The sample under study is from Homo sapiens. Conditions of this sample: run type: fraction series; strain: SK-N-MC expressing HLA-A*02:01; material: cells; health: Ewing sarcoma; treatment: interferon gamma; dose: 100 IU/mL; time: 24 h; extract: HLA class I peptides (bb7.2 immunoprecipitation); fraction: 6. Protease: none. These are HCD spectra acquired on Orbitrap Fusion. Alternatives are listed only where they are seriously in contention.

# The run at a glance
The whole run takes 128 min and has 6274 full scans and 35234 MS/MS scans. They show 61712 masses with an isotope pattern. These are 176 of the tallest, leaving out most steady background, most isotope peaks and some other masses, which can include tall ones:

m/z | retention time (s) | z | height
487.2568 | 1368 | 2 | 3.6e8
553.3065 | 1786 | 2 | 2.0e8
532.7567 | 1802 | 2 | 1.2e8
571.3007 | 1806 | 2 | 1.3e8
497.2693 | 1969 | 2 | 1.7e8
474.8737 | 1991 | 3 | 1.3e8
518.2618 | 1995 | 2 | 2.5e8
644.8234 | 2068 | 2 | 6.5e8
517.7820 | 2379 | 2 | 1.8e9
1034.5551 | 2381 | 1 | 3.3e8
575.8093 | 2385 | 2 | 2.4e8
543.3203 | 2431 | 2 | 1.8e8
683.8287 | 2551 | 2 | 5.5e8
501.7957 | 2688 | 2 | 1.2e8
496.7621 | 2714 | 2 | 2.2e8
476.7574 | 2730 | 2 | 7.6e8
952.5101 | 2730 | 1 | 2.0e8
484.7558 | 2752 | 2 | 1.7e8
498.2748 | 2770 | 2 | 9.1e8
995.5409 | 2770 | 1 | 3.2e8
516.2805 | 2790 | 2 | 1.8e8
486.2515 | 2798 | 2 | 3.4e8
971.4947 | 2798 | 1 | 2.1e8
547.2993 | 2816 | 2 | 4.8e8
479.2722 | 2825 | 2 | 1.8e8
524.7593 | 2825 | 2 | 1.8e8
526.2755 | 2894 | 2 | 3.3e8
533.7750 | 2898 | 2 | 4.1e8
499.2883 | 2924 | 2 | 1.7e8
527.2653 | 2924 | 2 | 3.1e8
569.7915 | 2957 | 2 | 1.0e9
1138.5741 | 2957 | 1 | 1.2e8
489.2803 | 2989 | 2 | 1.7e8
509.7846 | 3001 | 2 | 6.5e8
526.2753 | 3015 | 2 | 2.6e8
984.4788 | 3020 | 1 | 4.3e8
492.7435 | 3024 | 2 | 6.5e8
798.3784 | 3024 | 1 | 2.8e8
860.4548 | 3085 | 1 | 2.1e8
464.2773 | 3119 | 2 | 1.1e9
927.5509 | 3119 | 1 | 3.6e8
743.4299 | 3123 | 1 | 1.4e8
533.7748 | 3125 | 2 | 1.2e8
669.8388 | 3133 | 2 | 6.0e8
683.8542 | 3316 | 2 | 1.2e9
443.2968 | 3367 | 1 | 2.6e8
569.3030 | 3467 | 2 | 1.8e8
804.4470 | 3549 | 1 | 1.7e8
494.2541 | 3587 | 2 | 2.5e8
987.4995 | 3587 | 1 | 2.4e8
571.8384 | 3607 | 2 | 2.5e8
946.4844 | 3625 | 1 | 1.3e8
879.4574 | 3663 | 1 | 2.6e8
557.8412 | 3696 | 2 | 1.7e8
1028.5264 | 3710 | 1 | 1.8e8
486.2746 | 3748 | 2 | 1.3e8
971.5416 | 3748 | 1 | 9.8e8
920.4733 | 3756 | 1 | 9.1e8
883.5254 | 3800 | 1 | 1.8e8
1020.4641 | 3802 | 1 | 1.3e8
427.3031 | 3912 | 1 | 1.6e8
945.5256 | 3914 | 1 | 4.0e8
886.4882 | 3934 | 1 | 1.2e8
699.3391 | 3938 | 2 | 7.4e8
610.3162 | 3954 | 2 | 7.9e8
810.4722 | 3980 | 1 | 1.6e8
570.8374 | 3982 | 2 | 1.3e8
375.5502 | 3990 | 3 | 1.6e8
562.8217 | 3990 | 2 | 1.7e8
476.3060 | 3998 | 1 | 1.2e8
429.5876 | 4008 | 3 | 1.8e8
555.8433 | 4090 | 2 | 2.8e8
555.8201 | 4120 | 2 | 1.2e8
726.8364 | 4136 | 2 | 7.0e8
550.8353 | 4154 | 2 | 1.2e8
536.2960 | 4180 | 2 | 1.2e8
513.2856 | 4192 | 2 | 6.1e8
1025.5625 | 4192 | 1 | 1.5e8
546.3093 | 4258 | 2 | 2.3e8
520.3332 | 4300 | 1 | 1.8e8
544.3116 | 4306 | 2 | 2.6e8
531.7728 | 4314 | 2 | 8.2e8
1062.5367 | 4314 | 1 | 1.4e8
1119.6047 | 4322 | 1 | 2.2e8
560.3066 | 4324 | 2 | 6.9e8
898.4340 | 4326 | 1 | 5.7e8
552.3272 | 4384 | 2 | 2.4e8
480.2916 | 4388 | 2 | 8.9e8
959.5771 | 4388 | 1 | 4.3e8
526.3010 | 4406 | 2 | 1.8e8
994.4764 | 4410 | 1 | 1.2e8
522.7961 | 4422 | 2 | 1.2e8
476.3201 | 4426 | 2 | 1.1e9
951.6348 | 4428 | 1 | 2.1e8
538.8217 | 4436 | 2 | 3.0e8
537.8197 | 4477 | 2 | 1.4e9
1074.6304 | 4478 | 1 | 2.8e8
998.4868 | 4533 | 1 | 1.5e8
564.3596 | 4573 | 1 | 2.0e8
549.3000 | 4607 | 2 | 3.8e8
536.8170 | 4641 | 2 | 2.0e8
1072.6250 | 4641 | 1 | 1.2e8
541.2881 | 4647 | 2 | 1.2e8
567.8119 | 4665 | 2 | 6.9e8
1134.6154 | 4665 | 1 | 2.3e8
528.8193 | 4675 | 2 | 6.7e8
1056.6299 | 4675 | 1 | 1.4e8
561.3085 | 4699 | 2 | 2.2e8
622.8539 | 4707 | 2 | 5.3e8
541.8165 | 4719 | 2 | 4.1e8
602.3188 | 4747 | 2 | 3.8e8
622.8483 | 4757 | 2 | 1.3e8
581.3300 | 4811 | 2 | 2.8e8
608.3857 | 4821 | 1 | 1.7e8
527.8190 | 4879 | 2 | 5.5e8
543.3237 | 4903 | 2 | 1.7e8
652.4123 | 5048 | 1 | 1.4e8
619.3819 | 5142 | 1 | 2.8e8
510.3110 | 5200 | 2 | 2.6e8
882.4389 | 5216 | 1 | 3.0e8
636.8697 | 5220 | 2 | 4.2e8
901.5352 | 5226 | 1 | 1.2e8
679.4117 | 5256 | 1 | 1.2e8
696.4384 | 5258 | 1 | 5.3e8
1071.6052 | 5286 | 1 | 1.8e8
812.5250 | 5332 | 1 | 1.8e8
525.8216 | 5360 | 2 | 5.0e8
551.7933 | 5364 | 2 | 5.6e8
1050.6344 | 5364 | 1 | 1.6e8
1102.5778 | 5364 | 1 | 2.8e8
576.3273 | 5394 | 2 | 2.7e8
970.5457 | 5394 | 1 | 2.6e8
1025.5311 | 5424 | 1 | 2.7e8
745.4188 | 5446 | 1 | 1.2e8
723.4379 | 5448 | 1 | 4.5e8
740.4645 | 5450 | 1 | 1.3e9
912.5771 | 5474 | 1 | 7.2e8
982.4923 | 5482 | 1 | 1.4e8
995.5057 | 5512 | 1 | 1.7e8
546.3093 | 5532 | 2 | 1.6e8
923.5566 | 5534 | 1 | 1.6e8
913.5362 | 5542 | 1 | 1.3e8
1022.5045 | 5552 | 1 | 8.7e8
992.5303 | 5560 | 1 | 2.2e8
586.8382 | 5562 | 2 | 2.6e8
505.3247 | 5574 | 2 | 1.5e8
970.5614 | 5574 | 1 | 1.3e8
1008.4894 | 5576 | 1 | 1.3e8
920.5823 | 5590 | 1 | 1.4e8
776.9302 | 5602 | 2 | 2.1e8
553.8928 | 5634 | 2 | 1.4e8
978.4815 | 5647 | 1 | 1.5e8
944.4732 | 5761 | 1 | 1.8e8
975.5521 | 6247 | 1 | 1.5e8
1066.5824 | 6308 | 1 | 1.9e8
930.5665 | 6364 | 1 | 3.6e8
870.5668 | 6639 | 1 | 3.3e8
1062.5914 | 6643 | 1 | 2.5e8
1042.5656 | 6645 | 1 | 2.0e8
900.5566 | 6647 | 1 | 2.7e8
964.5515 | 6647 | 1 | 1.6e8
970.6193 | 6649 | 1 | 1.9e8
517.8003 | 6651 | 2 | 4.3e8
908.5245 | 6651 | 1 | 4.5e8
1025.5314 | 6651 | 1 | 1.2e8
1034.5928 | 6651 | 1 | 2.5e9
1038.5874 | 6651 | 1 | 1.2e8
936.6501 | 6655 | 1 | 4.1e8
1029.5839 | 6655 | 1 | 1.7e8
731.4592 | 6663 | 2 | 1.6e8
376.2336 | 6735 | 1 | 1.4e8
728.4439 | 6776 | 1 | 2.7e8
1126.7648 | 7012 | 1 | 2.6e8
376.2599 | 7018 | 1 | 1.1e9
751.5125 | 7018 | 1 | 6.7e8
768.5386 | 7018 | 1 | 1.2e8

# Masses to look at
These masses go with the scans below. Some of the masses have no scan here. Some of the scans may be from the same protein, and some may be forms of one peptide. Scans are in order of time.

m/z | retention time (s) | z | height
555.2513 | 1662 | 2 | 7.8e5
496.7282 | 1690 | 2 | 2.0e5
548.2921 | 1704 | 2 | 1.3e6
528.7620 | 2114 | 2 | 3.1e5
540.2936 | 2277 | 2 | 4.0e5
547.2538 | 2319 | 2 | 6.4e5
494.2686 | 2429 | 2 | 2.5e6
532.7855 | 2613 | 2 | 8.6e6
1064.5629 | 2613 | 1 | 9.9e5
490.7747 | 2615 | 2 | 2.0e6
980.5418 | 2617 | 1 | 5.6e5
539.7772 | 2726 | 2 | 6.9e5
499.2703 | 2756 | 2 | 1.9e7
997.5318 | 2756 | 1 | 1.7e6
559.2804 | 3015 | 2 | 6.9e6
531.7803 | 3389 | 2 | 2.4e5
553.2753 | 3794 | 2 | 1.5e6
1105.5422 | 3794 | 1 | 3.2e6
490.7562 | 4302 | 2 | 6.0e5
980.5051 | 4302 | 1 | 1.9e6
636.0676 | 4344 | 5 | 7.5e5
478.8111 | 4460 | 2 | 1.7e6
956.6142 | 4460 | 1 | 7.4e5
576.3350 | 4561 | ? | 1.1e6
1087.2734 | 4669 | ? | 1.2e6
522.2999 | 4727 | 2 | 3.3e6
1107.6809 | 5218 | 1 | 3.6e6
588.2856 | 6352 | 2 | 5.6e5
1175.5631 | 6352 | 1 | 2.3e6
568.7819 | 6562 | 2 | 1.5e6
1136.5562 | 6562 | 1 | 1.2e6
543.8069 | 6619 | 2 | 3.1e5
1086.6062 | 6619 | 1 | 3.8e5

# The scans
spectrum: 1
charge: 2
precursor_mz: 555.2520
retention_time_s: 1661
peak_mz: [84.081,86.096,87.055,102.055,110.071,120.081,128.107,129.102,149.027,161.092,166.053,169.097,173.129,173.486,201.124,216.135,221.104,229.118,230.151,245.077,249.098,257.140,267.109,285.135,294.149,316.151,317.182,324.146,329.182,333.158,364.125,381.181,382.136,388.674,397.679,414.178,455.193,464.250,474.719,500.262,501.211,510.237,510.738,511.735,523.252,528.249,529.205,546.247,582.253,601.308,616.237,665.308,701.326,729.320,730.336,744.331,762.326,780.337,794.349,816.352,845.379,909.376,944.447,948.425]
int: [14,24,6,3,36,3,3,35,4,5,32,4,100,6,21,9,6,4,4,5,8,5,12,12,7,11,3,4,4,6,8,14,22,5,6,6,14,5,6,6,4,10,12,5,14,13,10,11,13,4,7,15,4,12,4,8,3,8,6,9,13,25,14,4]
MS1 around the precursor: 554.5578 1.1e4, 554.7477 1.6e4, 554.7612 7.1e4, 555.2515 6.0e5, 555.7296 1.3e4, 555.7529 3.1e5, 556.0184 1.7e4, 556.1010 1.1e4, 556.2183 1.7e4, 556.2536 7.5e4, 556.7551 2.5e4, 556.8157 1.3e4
Identified fragments:
- 166.053: y1
- 294.149: y2
- 381.181: y3
- 528.249: y4
- 665.308: y5
- 333.158: y5 2+
- 794.349: y6
- 397.679: y6 2+
- 909.376: y7
- 455.193: y7 2+
- 511.735: y8 2+
- 201.124: b2
- 316.151: b3
- 582.253: b5
- 729.320: b6
- 816.352: b7
- 944.447: b8
- 230.151: y2-CH4SO
- 317.182: y3-CH4SO
- 464.250: y4-CH4SO
- 510.237: y4-H2O
- 601.308: y5-CH4SO
- 388.674: y6-H2O 2+
- 845.379: y7-CH4SO
- 173.129: a2
- 701.326: a6
- 523.252: parent-CH4SO 2+
- 546.247: parent-H2O 2+
- 216.135: SK internal
- 229.118: LD internal
- 245.077: DE internal
- 249.098: EH-H2O internal
- 257.140: HF-CO internal
- 267.109: EH internal
- 285.135: HF internal
- 364.125: DEH-H2O internal
- 382.136: DEH internal
- 414.178: EHF internal
- 500.262: HFSK internal
- 501.211: EHFS internal
- 529.205: DEHF internal
- 84.081: Imm-K-NH3
- 86.096: Imm-L/I
- 102.055: Imm-E
- 110.071: Imm-H
- 120.081: Imm-F
Best candidate: SLDEHFSKM[Oxidation] (prob. 99%)
From: E3 ubiquitin-protein ligase UBR4 (UBR4, Q5T4S7)

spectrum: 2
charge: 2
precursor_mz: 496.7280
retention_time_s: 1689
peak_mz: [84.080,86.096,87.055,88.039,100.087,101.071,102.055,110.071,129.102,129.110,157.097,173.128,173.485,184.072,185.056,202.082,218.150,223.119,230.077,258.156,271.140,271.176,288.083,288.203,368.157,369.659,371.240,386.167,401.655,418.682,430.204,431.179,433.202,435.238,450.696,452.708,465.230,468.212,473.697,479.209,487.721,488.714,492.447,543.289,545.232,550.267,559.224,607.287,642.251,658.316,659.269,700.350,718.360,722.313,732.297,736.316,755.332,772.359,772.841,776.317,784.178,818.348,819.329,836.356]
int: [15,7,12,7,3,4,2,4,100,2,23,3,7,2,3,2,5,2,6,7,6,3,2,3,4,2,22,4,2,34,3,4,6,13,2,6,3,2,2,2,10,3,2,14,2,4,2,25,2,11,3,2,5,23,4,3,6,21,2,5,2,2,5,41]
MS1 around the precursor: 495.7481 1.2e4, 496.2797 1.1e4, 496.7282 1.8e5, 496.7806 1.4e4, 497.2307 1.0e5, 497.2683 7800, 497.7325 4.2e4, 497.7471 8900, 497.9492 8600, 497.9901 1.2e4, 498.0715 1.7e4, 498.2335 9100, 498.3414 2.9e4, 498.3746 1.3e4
Identified fragments:
- 288.203: y2
- 435.238: y3
- 550.267: y4
- 607.287: y5
- 722.313: y6
- 836.356: y7
- 418.682: y7 2+
- 468.212: y8 2+
- 157.097: b2
- 271.140: b3
- 386.167: b4
- 431.179: b8 2+
- 271.176: y2-NH3
- 371.240: y3-CH4SO
- 543.289: y5-CH4SO
- 658.316: y6-CH4SO
- 772.359: y7-CH4SO
- 818.348: y7-H2O
- 819.329: y7-NH3
- 368.157: b4-H2O
- 129.102: a2
- 487.721: parent-H2O 2+
- 202.082: ND-CO internal
- 230.077: ND internal
- 288.083: DGD internal
- 86.096: Imm-L/I
- 87.055: Imm-N
- 88.039: Imm-D
Best candidate: GVNDGDM[Oxidation]RL (prob. 99%)
From: Galectin-3-binding protein (LGALS3BP, Q08380)

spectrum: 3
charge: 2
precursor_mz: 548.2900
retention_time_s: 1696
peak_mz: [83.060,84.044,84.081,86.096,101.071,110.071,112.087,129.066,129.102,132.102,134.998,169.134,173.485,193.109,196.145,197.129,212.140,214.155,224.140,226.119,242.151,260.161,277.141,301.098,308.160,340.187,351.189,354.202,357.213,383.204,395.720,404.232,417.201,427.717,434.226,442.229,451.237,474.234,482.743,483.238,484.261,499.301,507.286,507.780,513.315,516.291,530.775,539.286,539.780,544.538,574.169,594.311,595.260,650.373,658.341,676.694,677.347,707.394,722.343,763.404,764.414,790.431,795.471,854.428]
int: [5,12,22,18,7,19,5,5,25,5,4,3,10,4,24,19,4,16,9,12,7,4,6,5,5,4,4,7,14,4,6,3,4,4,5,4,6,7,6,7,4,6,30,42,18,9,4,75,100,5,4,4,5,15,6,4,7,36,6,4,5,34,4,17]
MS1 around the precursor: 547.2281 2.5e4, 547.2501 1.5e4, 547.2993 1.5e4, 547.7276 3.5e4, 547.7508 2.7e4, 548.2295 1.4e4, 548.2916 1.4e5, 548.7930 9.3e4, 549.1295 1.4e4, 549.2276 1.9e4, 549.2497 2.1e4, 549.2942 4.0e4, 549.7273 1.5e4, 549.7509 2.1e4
Identified fragments:
- 132.102: y1
- 260.161: y2
- 357.213: y3
- 513.315: y4
- 650.373: y5
- 707.394: y6
- 354.202: y6 2+
- 854.428: y7
- 427.717: y7 2+
- 484.261: y8 2+
- 242.151: b2
- 482.743: b8 2+
- 340.187: y3-NH3
- 790.431: y7-CH4SO
- 395.720: y7-CH4SO 2+
- 224.140: b2-H2O
- 722.343: b6-NH3
- 474.234: b8-NH3 2+
- 101.071: a1
- 214.155: a2
- 516.291: parent-CH4SO 2+
- 539.286: parent-H2O 2+
- 539.780: parent-NH3 2+
- 226.119: PQ internal
- 351.189: GHR internal
- 84.044: Imm-Q-NH3
- 86.096: Imm-L/I
- 110.071: Imm-H
- 112.087: Imm-R-NH3
Best candidate: QLM[Oxidation]GHRPQL (prob. 99%)
From: E3 ubiquitin-protein ligase UBR4 (UBR4, Q5T4S7)

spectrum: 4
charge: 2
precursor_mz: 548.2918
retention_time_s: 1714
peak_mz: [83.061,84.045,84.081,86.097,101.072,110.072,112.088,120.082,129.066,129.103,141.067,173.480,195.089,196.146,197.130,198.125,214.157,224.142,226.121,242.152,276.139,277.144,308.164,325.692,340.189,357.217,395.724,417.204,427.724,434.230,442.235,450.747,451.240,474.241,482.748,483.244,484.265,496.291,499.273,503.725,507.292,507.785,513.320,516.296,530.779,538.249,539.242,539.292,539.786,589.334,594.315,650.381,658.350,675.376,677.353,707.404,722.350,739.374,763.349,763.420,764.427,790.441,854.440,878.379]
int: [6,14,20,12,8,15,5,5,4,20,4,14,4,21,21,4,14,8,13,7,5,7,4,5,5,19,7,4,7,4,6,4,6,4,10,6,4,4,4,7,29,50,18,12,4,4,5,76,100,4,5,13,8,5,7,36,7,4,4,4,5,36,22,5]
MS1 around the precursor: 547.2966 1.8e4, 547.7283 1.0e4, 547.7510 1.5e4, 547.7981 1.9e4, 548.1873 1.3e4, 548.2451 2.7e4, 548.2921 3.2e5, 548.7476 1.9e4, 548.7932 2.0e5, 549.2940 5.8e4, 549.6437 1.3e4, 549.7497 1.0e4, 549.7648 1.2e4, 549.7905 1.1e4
Same precursor as scan 3 and at about the same time. Shared peaks include scan 3's b8 2+, y3, y4, y5, y6, y7, y7 2+ and y8 2+.
Identified fragments:
- 357.217: y3
- 513.320: y4
- 650.381: y5
- 325.692: y5 2+
- 707.404: y6
- 854.440: y7
- 427.724: y7 2+
- 484.265: y8 2+
- 242.152: b2
- 739.374: b6
- 482.748: b8 2+
- 340.189: y3-NH3
- 496.291: y4-NH3
- 790.441: y7-CH4SO
- 395.724: y7-CH4SO 2+
- 224.142: b2-H2O
- 675.376: b6-CH4SO
- 722.350: b6-NH3
- 101.072: a1
- 214.157: a2
- 516.296: parent-CH4SO 2+
- 539.292: parent-H2O 2+
- 539.786: parent-NH3 2+
- 195.089: GH internal
- 198.125: PQ-CO internal
- 226.121: PQ internal
- 84.045: Imm-Q-NH3
- 86.097: Imm-L/I
- 110.072: Imm-H
- 112.088: Imm-R-NH3
Best candidate: QLM[Oxidation]GHRPQL (prob. 99%)
From: E3 ubiquitin-protein ligase UBR4 (UBR4, Q5T4S7)

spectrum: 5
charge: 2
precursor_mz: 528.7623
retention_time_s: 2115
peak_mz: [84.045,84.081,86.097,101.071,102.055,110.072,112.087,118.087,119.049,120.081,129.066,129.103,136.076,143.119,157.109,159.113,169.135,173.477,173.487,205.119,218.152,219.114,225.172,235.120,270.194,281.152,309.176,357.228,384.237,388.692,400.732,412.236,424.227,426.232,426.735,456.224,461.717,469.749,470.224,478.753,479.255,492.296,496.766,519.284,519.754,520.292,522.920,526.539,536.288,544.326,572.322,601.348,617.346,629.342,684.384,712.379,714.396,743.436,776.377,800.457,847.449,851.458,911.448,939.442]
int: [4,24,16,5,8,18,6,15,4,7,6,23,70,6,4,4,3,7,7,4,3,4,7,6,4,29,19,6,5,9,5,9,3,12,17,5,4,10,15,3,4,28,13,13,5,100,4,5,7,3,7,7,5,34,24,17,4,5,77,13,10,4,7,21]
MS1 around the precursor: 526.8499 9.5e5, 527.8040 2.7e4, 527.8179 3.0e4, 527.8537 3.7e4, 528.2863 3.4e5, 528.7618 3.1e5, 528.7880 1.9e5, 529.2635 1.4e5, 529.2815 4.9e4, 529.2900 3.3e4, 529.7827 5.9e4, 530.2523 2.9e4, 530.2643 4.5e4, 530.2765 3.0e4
Identified fragments:
- 118.087: y1
- 281.152: y2
- 270.194: b2
- 384.237: b3
- 572.322: b5
- 629.342: b6
- 776.377: b7
- 388.692: b7 2+
- 939.442: b8
- 470.224: b8 2+
- 712.379: b7-CH4SO
- 544.326: a5
- 601.348: a6
- 911.448: a8
- 496.766: parent-CH4SO 2+
- 519.754: parent-H2O 2+
- 86.097: Imm-L/I
- 112.087: Imm-R-NH3
- 136.076: Imm-Y
Best candidate: RLNSTGM[Oxidation]YV (prob. 99%)
From: E3 ubiquitin-protein ligase UBR4 (UBR4, Q5T4S7)
Another precursor seems to contribute: RLSYPPHSV/2 at m/z 528.29, with y2 205.119, b3 357.228, b4 520.292, y5 536.288, b5 617.346, b6 714.396, b7 851.458

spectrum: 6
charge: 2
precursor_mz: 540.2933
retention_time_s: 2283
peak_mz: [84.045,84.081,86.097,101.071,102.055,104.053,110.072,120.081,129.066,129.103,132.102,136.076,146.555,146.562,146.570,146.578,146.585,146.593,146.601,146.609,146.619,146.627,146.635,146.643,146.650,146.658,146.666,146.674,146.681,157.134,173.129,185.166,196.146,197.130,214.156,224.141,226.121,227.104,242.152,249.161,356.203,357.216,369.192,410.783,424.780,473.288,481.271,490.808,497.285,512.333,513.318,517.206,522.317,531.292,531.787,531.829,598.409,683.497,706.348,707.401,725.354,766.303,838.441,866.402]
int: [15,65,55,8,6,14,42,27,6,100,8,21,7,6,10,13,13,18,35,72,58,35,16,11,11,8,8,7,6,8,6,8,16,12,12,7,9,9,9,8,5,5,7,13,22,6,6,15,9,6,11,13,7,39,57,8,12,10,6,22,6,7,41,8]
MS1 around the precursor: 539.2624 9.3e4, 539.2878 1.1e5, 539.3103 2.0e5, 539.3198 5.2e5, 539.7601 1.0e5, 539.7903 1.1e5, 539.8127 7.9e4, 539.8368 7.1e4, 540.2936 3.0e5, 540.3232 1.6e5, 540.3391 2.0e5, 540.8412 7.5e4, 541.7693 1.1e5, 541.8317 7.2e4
Compared with scan 3, the neutral mass is about 15.99 Da lighter. The peaks in common include that scan's b2, y1, y3, y4 and y6. Shifted by that mass: scan 3's y7 to 838.441.
Identified fragments:
- 132.102: y1
- 357.216: y3
- 513.318: y4
- 707.401: y6
- 838.441: y7
- 242.152: b2
- 224.141: b2-H2O
- 706.348: b6-NH3
- 101.071: a1
- 214.156: a2
- 531.292: parent-H2O 2+
- 531.787: parent-NH3 2+
- 84.045: Imm-Q-NH3
- 86.097: Imm-L/I
- 104.053: Imm-M
- 110.072: Imm-H
Best candidate: QLMGHRPQL (prob. 95%)
From: E3 ubiquitin-protein ligase UBR4 (UBR4, Q5T4S7)

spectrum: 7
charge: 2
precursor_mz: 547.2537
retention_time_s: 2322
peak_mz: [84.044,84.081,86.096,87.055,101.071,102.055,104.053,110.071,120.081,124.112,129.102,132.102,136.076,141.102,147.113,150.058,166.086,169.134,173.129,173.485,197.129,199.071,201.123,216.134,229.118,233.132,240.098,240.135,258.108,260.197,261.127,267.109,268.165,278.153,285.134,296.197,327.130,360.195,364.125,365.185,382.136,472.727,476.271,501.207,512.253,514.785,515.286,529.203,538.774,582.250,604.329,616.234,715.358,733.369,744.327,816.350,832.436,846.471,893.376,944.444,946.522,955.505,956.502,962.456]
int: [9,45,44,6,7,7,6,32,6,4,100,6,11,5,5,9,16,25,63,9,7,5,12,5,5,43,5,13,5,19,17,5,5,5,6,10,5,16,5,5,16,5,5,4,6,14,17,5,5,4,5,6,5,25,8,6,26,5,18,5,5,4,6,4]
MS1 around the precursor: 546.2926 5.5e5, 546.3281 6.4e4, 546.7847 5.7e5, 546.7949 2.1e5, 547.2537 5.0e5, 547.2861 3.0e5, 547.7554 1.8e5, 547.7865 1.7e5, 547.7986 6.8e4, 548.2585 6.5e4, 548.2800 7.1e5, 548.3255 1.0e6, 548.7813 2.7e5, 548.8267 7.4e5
Against scan 1, this peptide measures about 16.00 Da lighter. Shared peaks include that scan's b2, b5, b7 and b8. Shifted by that mass: that scan's y1 to 150.058, y2 to 278.153, y3 to 365.185, y4 to 512.253, y7 to 893.376.
Identified fragments:
- 150.058: y1
- 278.153: y2
- 365.185: y3
- 512.253: y4
- 893.376: y7
- 201.123: b2
- 582.250: b5
- 816.350: b7
- 944.444: b8
- 472.727: b8 2+
- 261.127: y2-NH3
- 173.129: a2
- 364.125: DEH-H2O internal
- 382.136: DEH internal
- 501.207: EHFS internal
- 529.203: DEHF internal
- 84.044: Imm-E-H2O
- 84.081: Imm-K-NH3
- 86.096: Imm-L/I
- 102.055: Imm-E
- 104.053: Imm-M
- 110.071: Imm-H
- 120.081: Imm-F
Best candidate: SLDEHFSKM (prob. 99%)
From: E3 ubiquitin-protein ligase UBR4 (UBR4, Q5T4S7)
Another precursor seems to contribute: M[Oxidation]LVEQSEKL/2 at m/z 546.78, with y1 132.102, y2 260.197, b3 360.195, y4 476.271, y5 604.329, y6 733.369, y7 832.436

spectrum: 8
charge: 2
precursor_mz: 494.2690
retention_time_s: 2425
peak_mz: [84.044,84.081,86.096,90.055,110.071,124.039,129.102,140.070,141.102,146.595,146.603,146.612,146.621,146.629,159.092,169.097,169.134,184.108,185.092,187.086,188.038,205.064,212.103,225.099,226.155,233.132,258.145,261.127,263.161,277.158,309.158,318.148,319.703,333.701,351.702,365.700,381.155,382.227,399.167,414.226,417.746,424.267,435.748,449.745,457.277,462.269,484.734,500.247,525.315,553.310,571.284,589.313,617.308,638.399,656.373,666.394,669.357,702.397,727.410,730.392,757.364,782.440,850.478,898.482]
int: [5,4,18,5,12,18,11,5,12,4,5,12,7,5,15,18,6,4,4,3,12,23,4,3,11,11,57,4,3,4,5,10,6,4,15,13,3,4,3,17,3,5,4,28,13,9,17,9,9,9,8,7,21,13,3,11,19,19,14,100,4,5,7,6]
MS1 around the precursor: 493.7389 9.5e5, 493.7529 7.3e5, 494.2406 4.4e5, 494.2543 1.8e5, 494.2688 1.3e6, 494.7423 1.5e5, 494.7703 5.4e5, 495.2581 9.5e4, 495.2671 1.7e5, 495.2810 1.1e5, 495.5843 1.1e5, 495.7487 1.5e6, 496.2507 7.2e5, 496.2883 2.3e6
Identified fragments:
- 90.055: y1
- 258.145: y3
- 656.373: y6
- 727.410: y7
- 261.127: b2
- 617.308: b5
- 309.158: b5 2+
- 730.392: b6
- 365.700: b6 2+
- 414.226: b7 2+
- 898.482: b8
- 449.745: b8 2+
- 424.267: b4-CH4SO
- 553.310: b5-CH4SO
- 666.394: b6-CH4SO
- 233.132: a2
- 589.313: a5
- 702.397: a6
- 462.269: parent-CH4SO 2+
- 141.102: PA-CO internal
- 169.097: PA internal
- 84.044: Imm-E-H2O
- 86.096: Imm-L/I
Best candidate: M[Oxidation]LARELPAA (prob. 99%)
From: 6-phosphogluconolactonase (PGLS, O95336)
Another precursor seems to contribute: GM[Oxidation]LPDPKNV/2 at m/z 493.75, with b2 205.064, b3 318.148, y4 457.277, y6 669.357, y7 782.440

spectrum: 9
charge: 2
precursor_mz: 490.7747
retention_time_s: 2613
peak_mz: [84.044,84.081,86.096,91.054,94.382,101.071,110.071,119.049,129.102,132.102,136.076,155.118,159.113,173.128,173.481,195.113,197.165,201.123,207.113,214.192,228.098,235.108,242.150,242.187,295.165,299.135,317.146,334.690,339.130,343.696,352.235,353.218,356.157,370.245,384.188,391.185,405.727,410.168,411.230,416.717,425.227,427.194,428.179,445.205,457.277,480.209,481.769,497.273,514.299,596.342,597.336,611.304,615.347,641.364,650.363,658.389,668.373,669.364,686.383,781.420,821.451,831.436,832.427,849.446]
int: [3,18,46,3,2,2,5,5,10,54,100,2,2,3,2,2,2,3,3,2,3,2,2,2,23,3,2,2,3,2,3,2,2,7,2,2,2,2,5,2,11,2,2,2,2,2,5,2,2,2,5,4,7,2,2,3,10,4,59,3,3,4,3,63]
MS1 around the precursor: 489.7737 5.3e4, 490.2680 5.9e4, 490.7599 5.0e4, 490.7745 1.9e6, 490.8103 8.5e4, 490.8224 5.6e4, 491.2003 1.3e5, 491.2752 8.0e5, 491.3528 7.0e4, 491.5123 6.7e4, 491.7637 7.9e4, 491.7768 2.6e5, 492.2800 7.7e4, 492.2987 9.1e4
Identified fragments:
- 132.102: y1
- 295.165: y2
- 611.304: y6
- 242.187: b2
- 370.245: b3
- 457.277: b4
- 514.299: b5
- 615.347: b6
- 686.383: b7
- 343.696: b7 2+
- 849.446: b8
- 425.227: b8 2+
- 352.235: b3-H2O
- 353.218: b3-NH3
- 497.273: b5-NH3
- 597.336: b6-H2O
- 668.373: b7-H2O
- 669.364: b7-NH3
- 334.690: b7-H2O 2+
- 831.436: b8-H2O
- 832.427: b8-NH3
- 416.717: b8-NH3 2+
- 214.192: a2
- 658.389: a7
- 821.451: a8
- 481.769: parent-H2O 2+
- 207.113: AY-CO internal
- 235.108: AY internal
- 242.150: LQ internal
- 317.146: SGTA internal
- 84.044: Imm-Q-NH3
- 84.081: Imm-K-NH3
- 86.096: Imm-L/I
- 101.071: Imm-Q
- 136.076: Imm-Y
Best candidate: KLQSGTAYL (prob. 99%)
From: Protein patched homolog 1 (PTCH1, Q13635)

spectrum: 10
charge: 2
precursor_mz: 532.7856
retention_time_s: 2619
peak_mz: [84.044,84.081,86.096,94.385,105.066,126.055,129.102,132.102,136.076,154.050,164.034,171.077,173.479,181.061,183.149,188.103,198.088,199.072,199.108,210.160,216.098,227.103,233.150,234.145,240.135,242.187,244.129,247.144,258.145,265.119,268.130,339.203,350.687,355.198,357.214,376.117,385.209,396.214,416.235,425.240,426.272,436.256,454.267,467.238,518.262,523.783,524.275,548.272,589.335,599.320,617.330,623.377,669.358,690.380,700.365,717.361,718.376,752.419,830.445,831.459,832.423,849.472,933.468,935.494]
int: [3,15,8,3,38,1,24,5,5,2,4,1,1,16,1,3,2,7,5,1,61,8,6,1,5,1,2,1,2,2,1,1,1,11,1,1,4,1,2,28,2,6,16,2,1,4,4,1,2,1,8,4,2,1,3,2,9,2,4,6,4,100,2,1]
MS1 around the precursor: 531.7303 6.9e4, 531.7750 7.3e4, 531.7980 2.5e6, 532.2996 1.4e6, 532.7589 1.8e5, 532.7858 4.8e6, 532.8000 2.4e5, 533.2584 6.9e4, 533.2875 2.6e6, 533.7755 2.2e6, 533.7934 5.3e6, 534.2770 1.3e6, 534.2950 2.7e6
Identified fragments:
- 132.102: y1
- 233.150: y2
- 396.214: y3
- 623.377: y5
- 752.419: y6
- 849.472: y7
- 425.240: y7 2+
- 216.098: b2
- 669.358: b6
- 832.423: b7
- 933.468: b8
- 467.238: b8 2+
- 831.459: y7-H2O
- 416.235: y7-H2O 2+
- 198.088: b2-H2O
- 199.072: b2-NH3
- 188.103: a2
- 523.783: parent-H2O 2+
- 524.275: parent-NH3 2+
- 199.108: PE-CO internal
- 227.103: PE internal
- 240.135: EK-H2O internal
- 258.145: EK internal
- 265.119: YT internal
- 339.203: EKV-H2O internal
- 355.198: PEK internal
- 357.214: EKV internal
- 454.267: PEKV internal
- 617.330: PEKVY internal
- 718.376: PEKVYT internal
- 84.044: Imm-E-H2O
- 84.081: Imm-K-NH3
- 86.096: Imm-L/I
- 136.076: Imm-Y
Best candidate: SQPEKVYTL (prob. 99%)
From: Mitotic checkpoint protein BUB3 (BUB3, O43684)

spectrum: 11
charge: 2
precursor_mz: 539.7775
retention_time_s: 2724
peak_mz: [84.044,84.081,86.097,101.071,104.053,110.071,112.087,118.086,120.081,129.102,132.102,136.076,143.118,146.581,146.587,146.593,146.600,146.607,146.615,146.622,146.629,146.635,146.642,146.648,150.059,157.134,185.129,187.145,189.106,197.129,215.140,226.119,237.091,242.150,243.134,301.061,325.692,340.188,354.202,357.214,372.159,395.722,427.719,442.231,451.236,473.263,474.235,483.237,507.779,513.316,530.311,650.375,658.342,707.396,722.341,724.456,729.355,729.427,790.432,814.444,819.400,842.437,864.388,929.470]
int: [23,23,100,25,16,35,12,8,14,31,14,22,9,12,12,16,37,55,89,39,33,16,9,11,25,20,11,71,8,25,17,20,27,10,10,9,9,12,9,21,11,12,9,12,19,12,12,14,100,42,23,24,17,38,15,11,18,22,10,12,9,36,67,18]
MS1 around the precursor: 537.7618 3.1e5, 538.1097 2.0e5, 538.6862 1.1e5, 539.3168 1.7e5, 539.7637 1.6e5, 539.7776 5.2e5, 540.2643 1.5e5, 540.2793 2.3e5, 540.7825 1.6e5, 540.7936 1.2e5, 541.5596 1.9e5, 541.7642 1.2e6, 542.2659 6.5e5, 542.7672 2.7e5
Compared with scan 3, the neutral mass is about 17.02 Da lighter. Recurring here: that scan's y1, y3, y4, y5, y6, y6 2+ and y7 2+. Moved by the same mass, divided by the ion's charge: scan 3's b8 2+ to 474.235.
Identified fragments:
- 132.102: y1
- 357.214: y3
- 513.316: y4
- 650.375: y5
- 325.692: y5 2+
- 707.396: y6
- 354.202: y6 2+
- 427.719: y7 2+
- 372.159: b3
- 722.341: b6
- 819.400: b7
- 474.235: b8 2+
- 242.150: y2-H2O
- 243.134: y2-NH3
- 340.188: y3-NH3
- 790.432: y7-CH4SO
- 395.722: y7-CH4SO 2+
- 658.342: b6-CH4SO
- 84.044: a1
- 197.129: a2
- 507.779: parent-CH4SO 2+
- 86.097: Imm-L/I
- 101.071: Imm-Q
- 104.053: Imm-M
- 110.071: Imm-H
- 112.087: Imm-R-NH3
Best candidate: [Gln->pyro-Glu]-QLM[Oxidation]GHRPQL (prob. 99%)
From: E3 ubiquitin-protein ligase UBR4 (UBR4, Q5T4S7)

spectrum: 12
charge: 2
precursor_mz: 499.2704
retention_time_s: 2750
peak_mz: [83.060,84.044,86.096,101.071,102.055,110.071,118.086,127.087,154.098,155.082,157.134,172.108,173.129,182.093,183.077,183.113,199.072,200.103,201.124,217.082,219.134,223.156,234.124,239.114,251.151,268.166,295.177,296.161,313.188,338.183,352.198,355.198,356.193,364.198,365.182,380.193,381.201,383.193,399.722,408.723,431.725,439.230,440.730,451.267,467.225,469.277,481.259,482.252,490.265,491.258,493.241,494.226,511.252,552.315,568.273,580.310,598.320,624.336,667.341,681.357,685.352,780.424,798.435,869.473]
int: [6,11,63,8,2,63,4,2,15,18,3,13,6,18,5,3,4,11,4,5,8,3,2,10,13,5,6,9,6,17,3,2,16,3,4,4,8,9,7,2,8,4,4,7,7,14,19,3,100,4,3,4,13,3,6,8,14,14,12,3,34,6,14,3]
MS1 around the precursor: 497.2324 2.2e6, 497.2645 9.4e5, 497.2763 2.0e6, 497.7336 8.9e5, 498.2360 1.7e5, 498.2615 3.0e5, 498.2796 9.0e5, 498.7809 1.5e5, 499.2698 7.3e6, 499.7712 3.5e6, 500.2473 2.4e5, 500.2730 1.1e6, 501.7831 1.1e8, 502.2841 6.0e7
Identified fragments:
- 118.086: y1
- 219.134: y2
- 356.193: y3
- 469.277: y4
- 598.320: y5
- 685.352: y6
- 798.435: y7
- 399.722: y7 2+
- 869.473: y8
- 200.103: b2
- 313.188: b3
- 440.730: b8 2+
- 201.124: y2-H2O
- 338.183: y3-H2O
- 451.267: y4-H2O
- 580.310: y5-H2O
- 667.341: y6-H2O
- 780.424: y7-H2O
- 182.093: b2-H2O
- 183.077: b2-NH3
- 295.177: b3-H2O
- 296.161: b3-NH3
- 383.193: b4-NH3
- 511.252: b5-H2O
- 624.336: b6-H2O
- 381.201: b7-H2O 2+
- 431.725: b8-H2O 2+
- 101.071: a1
- 172.108: a2
- 490.265: parent-H2O 2+
- 199.072: SE-H2O internal
- 217.082: SE internal
- 223.156: LH-CO internal
- 239.114: HT internal
- 251.151: LH internal
- 352.198: LHT internal
- 380.193: ELH internal
- 467.225: SELH internal
- 84.044: Imm-E-H2O
- 86.096: Imm-L/I
- 102.055: Imm-E
- 110.071: Imm-H
Best candidate: QALSELHTV (prob. 99%)
From: E3 ubiquitin-protein ligase UBR4 (UBR4, Q5T4S7)

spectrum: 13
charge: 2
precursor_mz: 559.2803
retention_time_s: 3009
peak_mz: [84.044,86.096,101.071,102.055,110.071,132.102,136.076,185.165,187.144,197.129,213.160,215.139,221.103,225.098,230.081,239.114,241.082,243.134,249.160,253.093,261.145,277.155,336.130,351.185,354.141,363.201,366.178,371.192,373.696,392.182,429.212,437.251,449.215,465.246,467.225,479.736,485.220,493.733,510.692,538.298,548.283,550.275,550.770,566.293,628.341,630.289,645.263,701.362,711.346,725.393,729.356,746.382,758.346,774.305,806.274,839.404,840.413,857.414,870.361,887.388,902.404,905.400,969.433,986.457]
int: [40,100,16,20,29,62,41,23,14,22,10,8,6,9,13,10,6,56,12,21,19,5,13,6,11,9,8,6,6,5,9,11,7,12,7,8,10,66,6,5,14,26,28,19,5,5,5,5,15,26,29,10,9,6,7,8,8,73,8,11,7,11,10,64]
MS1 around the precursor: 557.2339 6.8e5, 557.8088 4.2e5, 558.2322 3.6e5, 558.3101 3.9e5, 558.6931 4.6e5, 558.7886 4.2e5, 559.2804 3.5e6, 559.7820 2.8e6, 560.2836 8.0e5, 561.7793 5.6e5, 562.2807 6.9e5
Identified fragments:
- 132.102: y1
- 261.145: y2
- 905.400: y7
- 213.160: b2
- 465.246: b4
- 566.293: b5
- 729.356: b6
- 857.414: b7
- 429.212: b7 2+
- 986.457: b8
- 493.733: b8 2+
- 243.134: y2-H2O
- 371.192: y3-H2O
- 887.388: y7-H2O
- 548.283: b5-H2O
- 711.346: b6-H2O
- 839.404: b7-H2O
- 969.433: b8-NH3
- 485.220: b8-NH3 2+
- 185.165: a2
- 437.251: a4
- 538.298: a5
- 701.362: a6
- 550.275: parent-H2O 2+
- 550.770: parent-NH3 2+
- 221.103: HT-H2O internal
- 225.098: DH-CO internal
- 239.114: HT internal
- 253.093: DH internal
- 336.130: DHT-H2O internal
- 354.141: DHT internal
- 366.178: LDH internal
- 467.225: LDHT internal
- 84.044: Imm-E-H2O
- 86.096: Imm-L/I
- 101.071: Imm-Q
- 102.055: Imm-E
- 110.071: Imm-H
- 136.076: Imm-Y
Best candidate: VLDHTYQEL (prob. 99%)
From: Protein TASOR 2 (TASOR2, Q5VWN6)

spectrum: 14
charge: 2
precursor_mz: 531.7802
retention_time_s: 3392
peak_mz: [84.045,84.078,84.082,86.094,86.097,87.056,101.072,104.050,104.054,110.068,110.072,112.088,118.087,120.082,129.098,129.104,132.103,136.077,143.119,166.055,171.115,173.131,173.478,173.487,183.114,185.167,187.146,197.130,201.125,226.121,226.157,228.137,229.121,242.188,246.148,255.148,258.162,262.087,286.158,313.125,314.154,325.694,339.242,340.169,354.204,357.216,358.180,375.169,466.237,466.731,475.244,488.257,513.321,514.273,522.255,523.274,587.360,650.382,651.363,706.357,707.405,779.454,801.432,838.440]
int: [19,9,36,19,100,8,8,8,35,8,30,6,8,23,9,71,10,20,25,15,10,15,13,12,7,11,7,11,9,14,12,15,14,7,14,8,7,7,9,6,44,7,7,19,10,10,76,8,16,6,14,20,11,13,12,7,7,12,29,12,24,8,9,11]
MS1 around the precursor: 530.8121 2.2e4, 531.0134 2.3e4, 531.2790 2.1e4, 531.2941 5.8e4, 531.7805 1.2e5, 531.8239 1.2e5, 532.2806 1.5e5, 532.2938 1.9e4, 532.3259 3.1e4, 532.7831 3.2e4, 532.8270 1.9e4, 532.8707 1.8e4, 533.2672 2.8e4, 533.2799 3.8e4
Compared with scan 11, the neutral mass is about 15.99 Da lighter. Shared peaks include scan 11's y1, y3, y4, y5, y5 2+, y6 and y6 2+. Shifted by that mass, divided by the ion's charge: that scan's b6 to 706.357, b8 2+ to 466.237.
Identified fragments:
- 132.103: y1
- 357.216: y3
- 513.321: y4
- 650.382: y5
- 325.694: y5 2+
- 707.405: y6
- 354.204: y6 2+
- 838.440: y7
- 706.357: b6
- 466.237: b8 2+
- 84.045: a1
- 197.130: a2
- 523.274: parent-NH3 2+
- 86.097: Imm-L/I
- 101.072: Imm-Q
- 104.054: Imm-M
- 110.072: Imm-H
- 112.088: Imm-R-NH3
Best candidate: [Gln->pyro-Glu]-QLMGHRPQL (prob. 99%)
From: E3 ubiquitin-protein ligase UBR4 (UBR4, Q5T4S7)

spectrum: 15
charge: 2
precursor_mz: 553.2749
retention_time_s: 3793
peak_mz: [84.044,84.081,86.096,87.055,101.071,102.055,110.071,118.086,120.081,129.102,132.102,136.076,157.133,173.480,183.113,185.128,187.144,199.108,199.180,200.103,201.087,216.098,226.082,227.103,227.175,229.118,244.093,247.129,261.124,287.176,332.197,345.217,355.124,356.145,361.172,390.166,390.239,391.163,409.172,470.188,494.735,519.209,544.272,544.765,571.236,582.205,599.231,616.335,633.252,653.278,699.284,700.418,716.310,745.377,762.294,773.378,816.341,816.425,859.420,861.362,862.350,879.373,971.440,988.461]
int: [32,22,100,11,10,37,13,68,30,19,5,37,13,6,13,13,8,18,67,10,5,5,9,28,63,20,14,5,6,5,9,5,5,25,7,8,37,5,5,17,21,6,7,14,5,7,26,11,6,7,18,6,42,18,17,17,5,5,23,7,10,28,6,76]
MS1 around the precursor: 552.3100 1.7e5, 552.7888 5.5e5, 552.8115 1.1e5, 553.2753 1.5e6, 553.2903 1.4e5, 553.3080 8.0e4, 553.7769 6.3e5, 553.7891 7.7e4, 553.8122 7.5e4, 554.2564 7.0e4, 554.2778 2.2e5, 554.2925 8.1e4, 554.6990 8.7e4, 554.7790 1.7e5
Identified fragments:
- 118.086: y1
- 247.129: y2
- 361.172: y3
- 716.310: y6
- 879.373: y7
- 227.175: b2
- 390.239: b3
- 616.335: b5
- 745.377: b6
- 859.420: b7
- 988.461: b8
- 229.118: y2-H2O
- 699.284: y6-NH3
- 861.362: y7-H2O
- 862.350: y7-NH3
- 971.440: b8-NH3
- 199.180: a2
- 544.272: parent-H2O 2+
- 544.765: parent-NH3 2+
- 199.108: PE-CO internal
- 216.098: EN-CO internal
- 226.082: EN-H2O internal
- 227.103: PE internal
- 244.093: EN internal
- 261.124: YP internal
- 356.145: PEE internal
- 390.166: YPE internal
- 470.188: PEEN internal
- 519.209: YPEE internal
- 599.231: PEENE internal
- 84.044: Imm-E-H2O
- 86.096: Imm-L/I
- 87.055: Imm-N
- 102.055: Imm-E
- 136.076: Imm-Y
Best candidate: IIYPEENEV (prob. 99%)
From: E3 ubiquitin-protein ligase UBR4 (UBR4, Q5T4S7)

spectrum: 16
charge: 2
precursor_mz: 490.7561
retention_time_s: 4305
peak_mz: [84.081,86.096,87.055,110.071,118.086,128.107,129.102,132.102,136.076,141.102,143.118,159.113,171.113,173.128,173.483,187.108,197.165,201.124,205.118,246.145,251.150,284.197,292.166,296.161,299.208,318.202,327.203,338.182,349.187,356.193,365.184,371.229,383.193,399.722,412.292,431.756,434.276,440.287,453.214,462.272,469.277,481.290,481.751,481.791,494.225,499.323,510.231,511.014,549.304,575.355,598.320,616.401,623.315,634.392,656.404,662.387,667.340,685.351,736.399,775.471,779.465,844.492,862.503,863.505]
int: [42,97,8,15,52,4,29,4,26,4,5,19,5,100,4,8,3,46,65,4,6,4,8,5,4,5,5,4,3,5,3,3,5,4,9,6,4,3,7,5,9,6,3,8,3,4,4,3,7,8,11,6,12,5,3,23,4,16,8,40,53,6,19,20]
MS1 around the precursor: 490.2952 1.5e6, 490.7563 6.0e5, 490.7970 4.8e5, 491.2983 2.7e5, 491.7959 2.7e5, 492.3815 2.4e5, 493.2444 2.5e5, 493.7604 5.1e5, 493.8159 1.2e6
Against scan 12, this peptide measures about 17.03 Da lighter. Shared peaks include that scan's y1, y3, y4, y5, y6 and y7 2+. Moved by the same mass: that scan's b3 to 296.161.
Identified fragments:
- 118.086: y1
- 356.193: y3
- 469.277: y4
- 598.320: y5
- 685.351: y6
- 399.722: y7 2+
- 296.161: b3
- 383.193: b4
- 201.124: y2-H2O
- 338.182: y3-H2O
- 667.340: y6-H2O
- 365.184: b4-H2O
- 494.225: b5-H2O
- 481.751: parent-H2O 2+
- 86.096: Imm-L/I
- 110.071: Imm-H
Best candidate: [Gln->pyro-Glu]-QALSELHTV (prob. 99%)
From: E3 ubiquitin-protein ligase UBR4 (UBR4, Q5T4S7)
Another precursor seems to contribute: SLYKGLLSV/2 at m/z 490.29, with y2 205.118, y3 318.202, b5 549.304, y6 616.401, b6 662.387, b7 775.471, y7 779.465, b8 862.503

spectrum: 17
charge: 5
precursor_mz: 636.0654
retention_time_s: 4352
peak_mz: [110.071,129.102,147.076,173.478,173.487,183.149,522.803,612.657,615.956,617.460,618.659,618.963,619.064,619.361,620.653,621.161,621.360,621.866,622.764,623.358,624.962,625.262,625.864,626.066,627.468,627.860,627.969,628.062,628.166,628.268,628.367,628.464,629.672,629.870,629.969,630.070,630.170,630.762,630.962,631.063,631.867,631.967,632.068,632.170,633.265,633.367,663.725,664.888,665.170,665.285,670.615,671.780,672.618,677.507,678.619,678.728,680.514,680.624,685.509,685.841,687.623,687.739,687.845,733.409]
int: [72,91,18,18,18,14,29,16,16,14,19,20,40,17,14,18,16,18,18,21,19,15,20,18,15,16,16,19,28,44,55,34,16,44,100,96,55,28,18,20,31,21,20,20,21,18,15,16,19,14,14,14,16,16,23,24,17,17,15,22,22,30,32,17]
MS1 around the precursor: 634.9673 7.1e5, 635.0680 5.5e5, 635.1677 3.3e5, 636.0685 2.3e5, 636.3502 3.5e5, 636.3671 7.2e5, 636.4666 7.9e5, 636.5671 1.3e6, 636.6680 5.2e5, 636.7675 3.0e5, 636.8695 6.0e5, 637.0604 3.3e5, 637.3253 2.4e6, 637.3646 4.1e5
Identified fragments: none
Best candidate: no confident match

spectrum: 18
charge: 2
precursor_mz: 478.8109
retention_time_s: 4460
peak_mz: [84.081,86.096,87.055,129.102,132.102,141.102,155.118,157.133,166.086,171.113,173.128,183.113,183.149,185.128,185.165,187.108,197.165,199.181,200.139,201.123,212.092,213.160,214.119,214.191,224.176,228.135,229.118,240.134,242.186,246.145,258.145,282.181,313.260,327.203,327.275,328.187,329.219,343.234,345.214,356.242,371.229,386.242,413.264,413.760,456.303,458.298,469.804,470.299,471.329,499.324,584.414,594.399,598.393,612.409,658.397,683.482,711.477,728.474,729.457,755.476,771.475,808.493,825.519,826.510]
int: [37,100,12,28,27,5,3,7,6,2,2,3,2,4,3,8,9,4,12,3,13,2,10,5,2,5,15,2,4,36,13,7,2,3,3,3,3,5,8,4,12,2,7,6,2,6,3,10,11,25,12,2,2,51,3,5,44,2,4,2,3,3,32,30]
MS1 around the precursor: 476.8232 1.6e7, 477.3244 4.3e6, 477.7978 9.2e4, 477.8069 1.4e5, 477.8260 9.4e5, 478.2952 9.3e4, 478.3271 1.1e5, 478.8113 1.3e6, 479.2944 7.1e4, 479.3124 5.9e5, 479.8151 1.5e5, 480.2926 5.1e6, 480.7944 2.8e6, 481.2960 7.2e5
Identified fragments:
- 132.102: y1
- 246.145: y2
- 345.214: y3
- 458.298: y4
- 242.186: b2
- 329.219: b3
- 386.242: b4
- 499.324: b5
- 612.409: b6
- 711.477: b7
- 356.242: b7 2+
- 825.519: b8
- 413.264: b8 2+
- 228.135: y2-H2O
- 229.118: y2-NH3
- 327.203: y3-H2O
- 328.187: y3-NH3
- 224.176: b2-H2O
- 594.399: b6-H2O
- 808.493: b8-NH3
- 214.191: a2
- 471.329: a5
- 584.414: a6
- 683.482: a7
- 469.804: parent-H2O 2+
- 470.299: parent-NH3 2+
- 171.113: GL internal
- 173.128: IS-CO internal
- 183.113: IS-H2O internal
- 185.165: IV-CO internal
- 201.123: IS internal
- 213.160: IV internal
- 214.119: VN internal
- 240.134: ISG-H2O internal
- 258.145: ISG internal
- 371.229: ISGL internal
- 84.081: Imm-K-NH3
- 86.096: Imm-L/I
- 87.055: Imm-N
Best candidate: KISGLIVNI (prob. 99%)
From: High affinity cationic amino acid transporter 1 (SLC7A1, P30825)

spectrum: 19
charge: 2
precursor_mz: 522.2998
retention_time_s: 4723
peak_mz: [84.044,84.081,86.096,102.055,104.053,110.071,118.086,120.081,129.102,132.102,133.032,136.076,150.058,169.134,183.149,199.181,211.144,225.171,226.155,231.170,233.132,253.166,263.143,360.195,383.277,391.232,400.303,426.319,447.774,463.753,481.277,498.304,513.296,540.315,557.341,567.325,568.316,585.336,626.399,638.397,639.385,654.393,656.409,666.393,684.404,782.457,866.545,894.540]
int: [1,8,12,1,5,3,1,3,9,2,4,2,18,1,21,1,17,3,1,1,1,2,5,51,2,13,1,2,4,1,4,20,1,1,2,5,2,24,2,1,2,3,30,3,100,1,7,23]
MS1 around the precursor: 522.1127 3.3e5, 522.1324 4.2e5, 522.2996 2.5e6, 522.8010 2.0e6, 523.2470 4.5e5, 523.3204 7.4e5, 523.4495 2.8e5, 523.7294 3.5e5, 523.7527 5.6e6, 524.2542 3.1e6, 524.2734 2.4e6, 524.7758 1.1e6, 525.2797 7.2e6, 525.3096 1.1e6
Identified fragments:
- 150.058: y1
- 263.143: y2
- 360.195: y3
- 383.277: b3
- 498.304: b4
- 585.336: b5
- 684.404: b6
- 391.232: b7 2+
- 894.540: b8
- 447.774: b8 2+
- 253.166: b2-NH3
- 481.277: b4-NH3
- 567.325: b5-H2O
- 666.393: b6-H2O
- 557.341: a5
- 656.409: a6
- 866.545: a8
- 513.296: parent-H2O 2+
- 183.149: PL-CO internal
- 211.144: PL internal
- 86.096: Imm-L/I
- 104.053: Imm-M
Best candidate: RLIDSVPLM (prob. 99%)
From: E3 ubiquitin-protein ligase UBR4 (UBR4, Q5T4S7)

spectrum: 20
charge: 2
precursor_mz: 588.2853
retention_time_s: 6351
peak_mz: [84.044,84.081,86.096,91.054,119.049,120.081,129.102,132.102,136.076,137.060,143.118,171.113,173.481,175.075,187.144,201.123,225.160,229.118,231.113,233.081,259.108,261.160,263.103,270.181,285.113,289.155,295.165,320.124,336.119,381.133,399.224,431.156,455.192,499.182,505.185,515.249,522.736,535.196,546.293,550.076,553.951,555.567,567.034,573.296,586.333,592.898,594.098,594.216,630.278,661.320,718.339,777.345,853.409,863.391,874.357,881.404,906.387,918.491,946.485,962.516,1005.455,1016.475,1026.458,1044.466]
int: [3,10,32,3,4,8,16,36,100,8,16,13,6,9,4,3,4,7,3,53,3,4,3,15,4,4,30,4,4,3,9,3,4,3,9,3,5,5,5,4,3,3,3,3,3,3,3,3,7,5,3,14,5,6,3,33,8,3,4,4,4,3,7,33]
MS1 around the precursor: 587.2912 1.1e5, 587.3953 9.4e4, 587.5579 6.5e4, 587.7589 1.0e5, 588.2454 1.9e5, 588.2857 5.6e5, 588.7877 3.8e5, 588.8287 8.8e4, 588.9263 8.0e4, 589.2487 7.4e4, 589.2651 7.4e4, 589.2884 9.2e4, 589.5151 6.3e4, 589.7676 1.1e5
Identified fragments:
- 132.102: y1
- 295.165: y2
- 515.249: y4
- 630.278: y5
- 777.345: y6
- 906.387: y7
- 1005.455: y8
- 171.113: b2
- 270.181: b3
- 399.224: b4
- 546.293: b5
- 661.320: b6
- 718.339: b7
- 881.404: b8
- 1044.466: b9
- 863.391: b8-H2O
- 1026.458: b9-H2O
- 143.118: a2
- 853.409: a8
- 1016.475: a9
- 201.123: VE-CO internal
- 229.118: VE internal
- 263.103: FD internal
- 320.124: FDG internal
- 336.119: DGY internal
- 499.182: DGYY internal
- 84.044: Imm-E-H2O
- 86.096: Imm-L/I
- 120.081: Imm-F
- 136.076: Imm-Y
Best candidate: GLVEFDGYYL (prob. 99%)
From: E3 ubiquitin-protein ligase UBR4 (UBR4, Q5T4S7)

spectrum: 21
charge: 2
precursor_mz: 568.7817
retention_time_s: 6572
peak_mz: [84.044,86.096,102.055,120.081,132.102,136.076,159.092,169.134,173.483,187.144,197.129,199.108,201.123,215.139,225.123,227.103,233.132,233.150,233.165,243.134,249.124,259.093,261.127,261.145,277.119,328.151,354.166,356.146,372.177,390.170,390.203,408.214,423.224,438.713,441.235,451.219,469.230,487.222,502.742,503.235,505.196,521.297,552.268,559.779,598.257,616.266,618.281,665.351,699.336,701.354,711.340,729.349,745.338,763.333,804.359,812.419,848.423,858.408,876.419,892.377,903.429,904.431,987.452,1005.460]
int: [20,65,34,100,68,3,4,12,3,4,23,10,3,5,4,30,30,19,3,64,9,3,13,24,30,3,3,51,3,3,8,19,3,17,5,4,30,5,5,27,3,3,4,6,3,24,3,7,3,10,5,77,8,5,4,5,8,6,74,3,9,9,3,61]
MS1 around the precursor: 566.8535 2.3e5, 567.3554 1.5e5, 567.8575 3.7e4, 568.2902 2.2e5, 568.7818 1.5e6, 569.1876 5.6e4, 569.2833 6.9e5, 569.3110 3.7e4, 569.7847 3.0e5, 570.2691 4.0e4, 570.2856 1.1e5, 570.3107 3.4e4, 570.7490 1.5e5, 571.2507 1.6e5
Identified fragments:
- 132.102: y1
- 261.145: y2
- 408.214: y3
- 521.297: y4
- 261.127: b2
- 487.222: b4
- 616.266: b5
- 729.349: b6
- 876.419: b7
- 1005.460: b8
- 243.134: y2-H2O
- 390.203: y3-H2O
- 197.129: b2-CH4SO
- 423.224: b4-CH4SO
- 552.268: b5-CH4SO
- 598.257: b5-H2O
- 665.351: b6-CH4SO
- 711.340: b6-H2O
- 812.419: b7-CH4SO
- 858.408: b7-H2O
- 987.452: b8-H2O
- 233.132: a2
- 701.354: a6
- 848.423: a7
- 559.779: parent-H2O 2+
- 199.108: PE-CO internal
- 227.103: PE internal
- 249.124: FE-CO internal
- 259.093: EE internal
- 277.119: FE internal
- 354.166: EEL-H2O internal
- 356.146: PEE internal
- 372.177: EEL internal
- 469.230: LPEE internal
- 745.338: PEELFE internal
- 84.044: Imm-E-H2O
- 86.096: Imm-L/I
- 102.055: Imm-E
- 120.081: Imm-F
Best candidate: M[Oxidation]LPEELFEL (prob. 99%)
From: Galectin-3-binding protein (LGALS3BP, Q08380)
Another precursor seems to contribute: M[Oxidation]LEDIWVTL/2 at m/z 568.29, with y2 233.150, b3 390.170, b4 505.196, b5 618.281, b6 804.359, b7 903.429

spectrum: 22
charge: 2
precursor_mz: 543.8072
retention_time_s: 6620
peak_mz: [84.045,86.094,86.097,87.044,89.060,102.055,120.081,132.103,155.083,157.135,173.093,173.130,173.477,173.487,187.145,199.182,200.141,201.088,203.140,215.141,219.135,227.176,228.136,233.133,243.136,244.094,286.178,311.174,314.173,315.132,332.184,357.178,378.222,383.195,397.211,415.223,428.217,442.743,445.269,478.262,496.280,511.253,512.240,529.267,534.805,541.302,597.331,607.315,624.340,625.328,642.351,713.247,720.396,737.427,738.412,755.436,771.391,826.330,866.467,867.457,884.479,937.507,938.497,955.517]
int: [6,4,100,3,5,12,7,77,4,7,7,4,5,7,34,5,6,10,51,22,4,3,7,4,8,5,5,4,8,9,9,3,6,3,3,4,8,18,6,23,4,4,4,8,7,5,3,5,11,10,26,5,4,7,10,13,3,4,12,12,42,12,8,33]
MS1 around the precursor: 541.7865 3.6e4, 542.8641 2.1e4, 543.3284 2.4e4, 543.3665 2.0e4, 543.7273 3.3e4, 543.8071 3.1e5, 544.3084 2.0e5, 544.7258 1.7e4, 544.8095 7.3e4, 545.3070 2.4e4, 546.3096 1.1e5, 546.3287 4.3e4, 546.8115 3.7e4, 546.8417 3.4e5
Identified fragments:
- 132.103: y1
- 203.140: y2
- 332.184: y3
- 445.269: y4
- 215.141: b2
- 286.178: b3
- 415.223: b4
- 529.267: b5
- 642.351: b6
- 755.436: b7
- 884.479: b8
- 955.517: b9
- 314.173: y3-H2O
- 397.211: b4-H2O
- 511.253: b5-H2O
- 512.240: b5-NH3
- 624.340: b6-H2O
- 625.328: b6-NH3
- 737.427: b7-H2O
- 738.412: b7-NH3
- 866.467: b8-H2O
- 867.457: b8-NH3
- 937.507: b9-H2O
- 938.497: b9-NH3
- 187.145: a2
- 534.805: parent-H2O 2+
- 173.093: AE-CO internal
- 199.182: LL-CO internal
- 200.141: NL-CO internal
- 201.088: AE internal
- 227.176: LL internal
- 228.136: NL internal
- 243.136: LE internal
- 244.094: EN internal
- 315.132: AEN internal
- 357.178: ENL internal
- 428.217: LAEN internal
- 84.045: Imm-E-H2O
- 86.097: Imm-L/I
- 102.055: Imm-E
Best candidate: TLAENLLEAL (prob. 99%)
From: E3 ubiquitin-protein ligase UBR4 (UBR4, Q5T4S7)

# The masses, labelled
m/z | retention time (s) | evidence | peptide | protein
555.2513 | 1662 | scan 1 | SLDEHFSKM[Oxidation] | UBR4
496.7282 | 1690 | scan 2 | GVNDGDM[Oxidation]RL | LGALS3BP
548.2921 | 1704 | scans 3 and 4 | QLM[Oxidation]GHRPQL | UBR4
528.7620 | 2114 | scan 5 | RLNSTGM[Oxidation]YV | UBR4
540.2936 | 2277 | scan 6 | QLMGHRPQL | UBR4
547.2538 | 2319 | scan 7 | SLDEHFSKM | UBR4
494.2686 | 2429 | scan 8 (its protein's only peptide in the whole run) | M[Oxidation]LARELPAA | PGLS (rests on one peptide)
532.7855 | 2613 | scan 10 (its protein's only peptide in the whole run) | SQPEKVYTL | BUB3 (rests on one peptide)
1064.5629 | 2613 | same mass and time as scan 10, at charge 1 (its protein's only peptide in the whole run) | SQPEKVYTL | BUB3 (rests on one peptide)
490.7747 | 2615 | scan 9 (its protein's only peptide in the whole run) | KLQSGTAYL | PTCH1 (rests on one peptide)
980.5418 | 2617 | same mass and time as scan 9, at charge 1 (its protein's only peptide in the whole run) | KLQSGTAYL | PTCH1 (rests on one peptide)
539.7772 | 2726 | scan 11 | [Gln->pyro-Glu]-QLM[Oxidation]GHRPQL | UBR4
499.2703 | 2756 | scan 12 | QALSELHTV | UBR4
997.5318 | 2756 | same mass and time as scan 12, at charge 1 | QALSELHTV | UBR4
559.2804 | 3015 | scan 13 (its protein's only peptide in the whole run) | VLDHTYQEL | TASOR2 (rests on one peptide)
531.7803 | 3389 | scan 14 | [Gln->pyro-Glu]-QLMGHRPQL | UBR4
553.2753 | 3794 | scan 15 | IIYPEENEV | UBR4
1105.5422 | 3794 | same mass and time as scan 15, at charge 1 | IIYPEENEV | UBR4
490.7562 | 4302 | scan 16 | [Gln->pyro-Glu]-QALSELHTV | UBR4
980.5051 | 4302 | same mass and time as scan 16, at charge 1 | [Gln->pyro-Glu]-QALSELHTV | UBR4
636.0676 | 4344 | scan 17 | unknown | -
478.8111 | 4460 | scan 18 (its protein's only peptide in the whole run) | KISGLIVNI | SLC7A1 (rests on one peptide)
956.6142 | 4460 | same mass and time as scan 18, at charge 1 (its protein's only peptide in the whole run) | KISGLIVNI | SLC7A1 (rests on one peptide)
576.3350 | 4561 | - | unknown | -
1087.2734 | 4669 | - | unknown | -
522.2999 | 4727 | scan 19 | RLIDSVPLM | UBR4
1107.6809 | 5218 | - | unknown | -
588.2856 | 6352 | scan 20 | GLVEFDGYYL | UBR4
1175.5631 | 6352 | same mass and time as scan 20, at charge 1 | GLVEFDGYYL | UBR4
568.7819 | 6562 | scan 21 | M[Oxidation]LPEELFEL | LGALS3BP
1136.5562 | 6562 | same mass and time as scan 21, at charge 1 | M[Oxidation]LPEELFEL | LGALS3BP
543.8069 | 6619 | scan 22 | TLAENLLEAL | UBR4
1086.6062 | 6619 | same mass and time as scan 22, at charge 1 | TLAENLLEAL | UBR4

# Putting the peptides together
- Scans 1, 3, 4, 5, 6, 7, 11, 12, 14, 15, 16, 19, 20 and 22: 8 peptides of E3 ubiquitin-protein ligase UBR4 (UBR4, Q5T4S7). These scans cover residues 523-531, 1134-1142, 1840-1848, 2320-2328, 3518-3527, 3752-3760, 4338-4346 and 4762-4771 of its 5183 residues.
- Scans 2 and 21: 2 peptides of Galectin-3-binding protein (LGALS3BP, Q08380). These scans cover residues 18-26 and 351-359 of its 585 residues.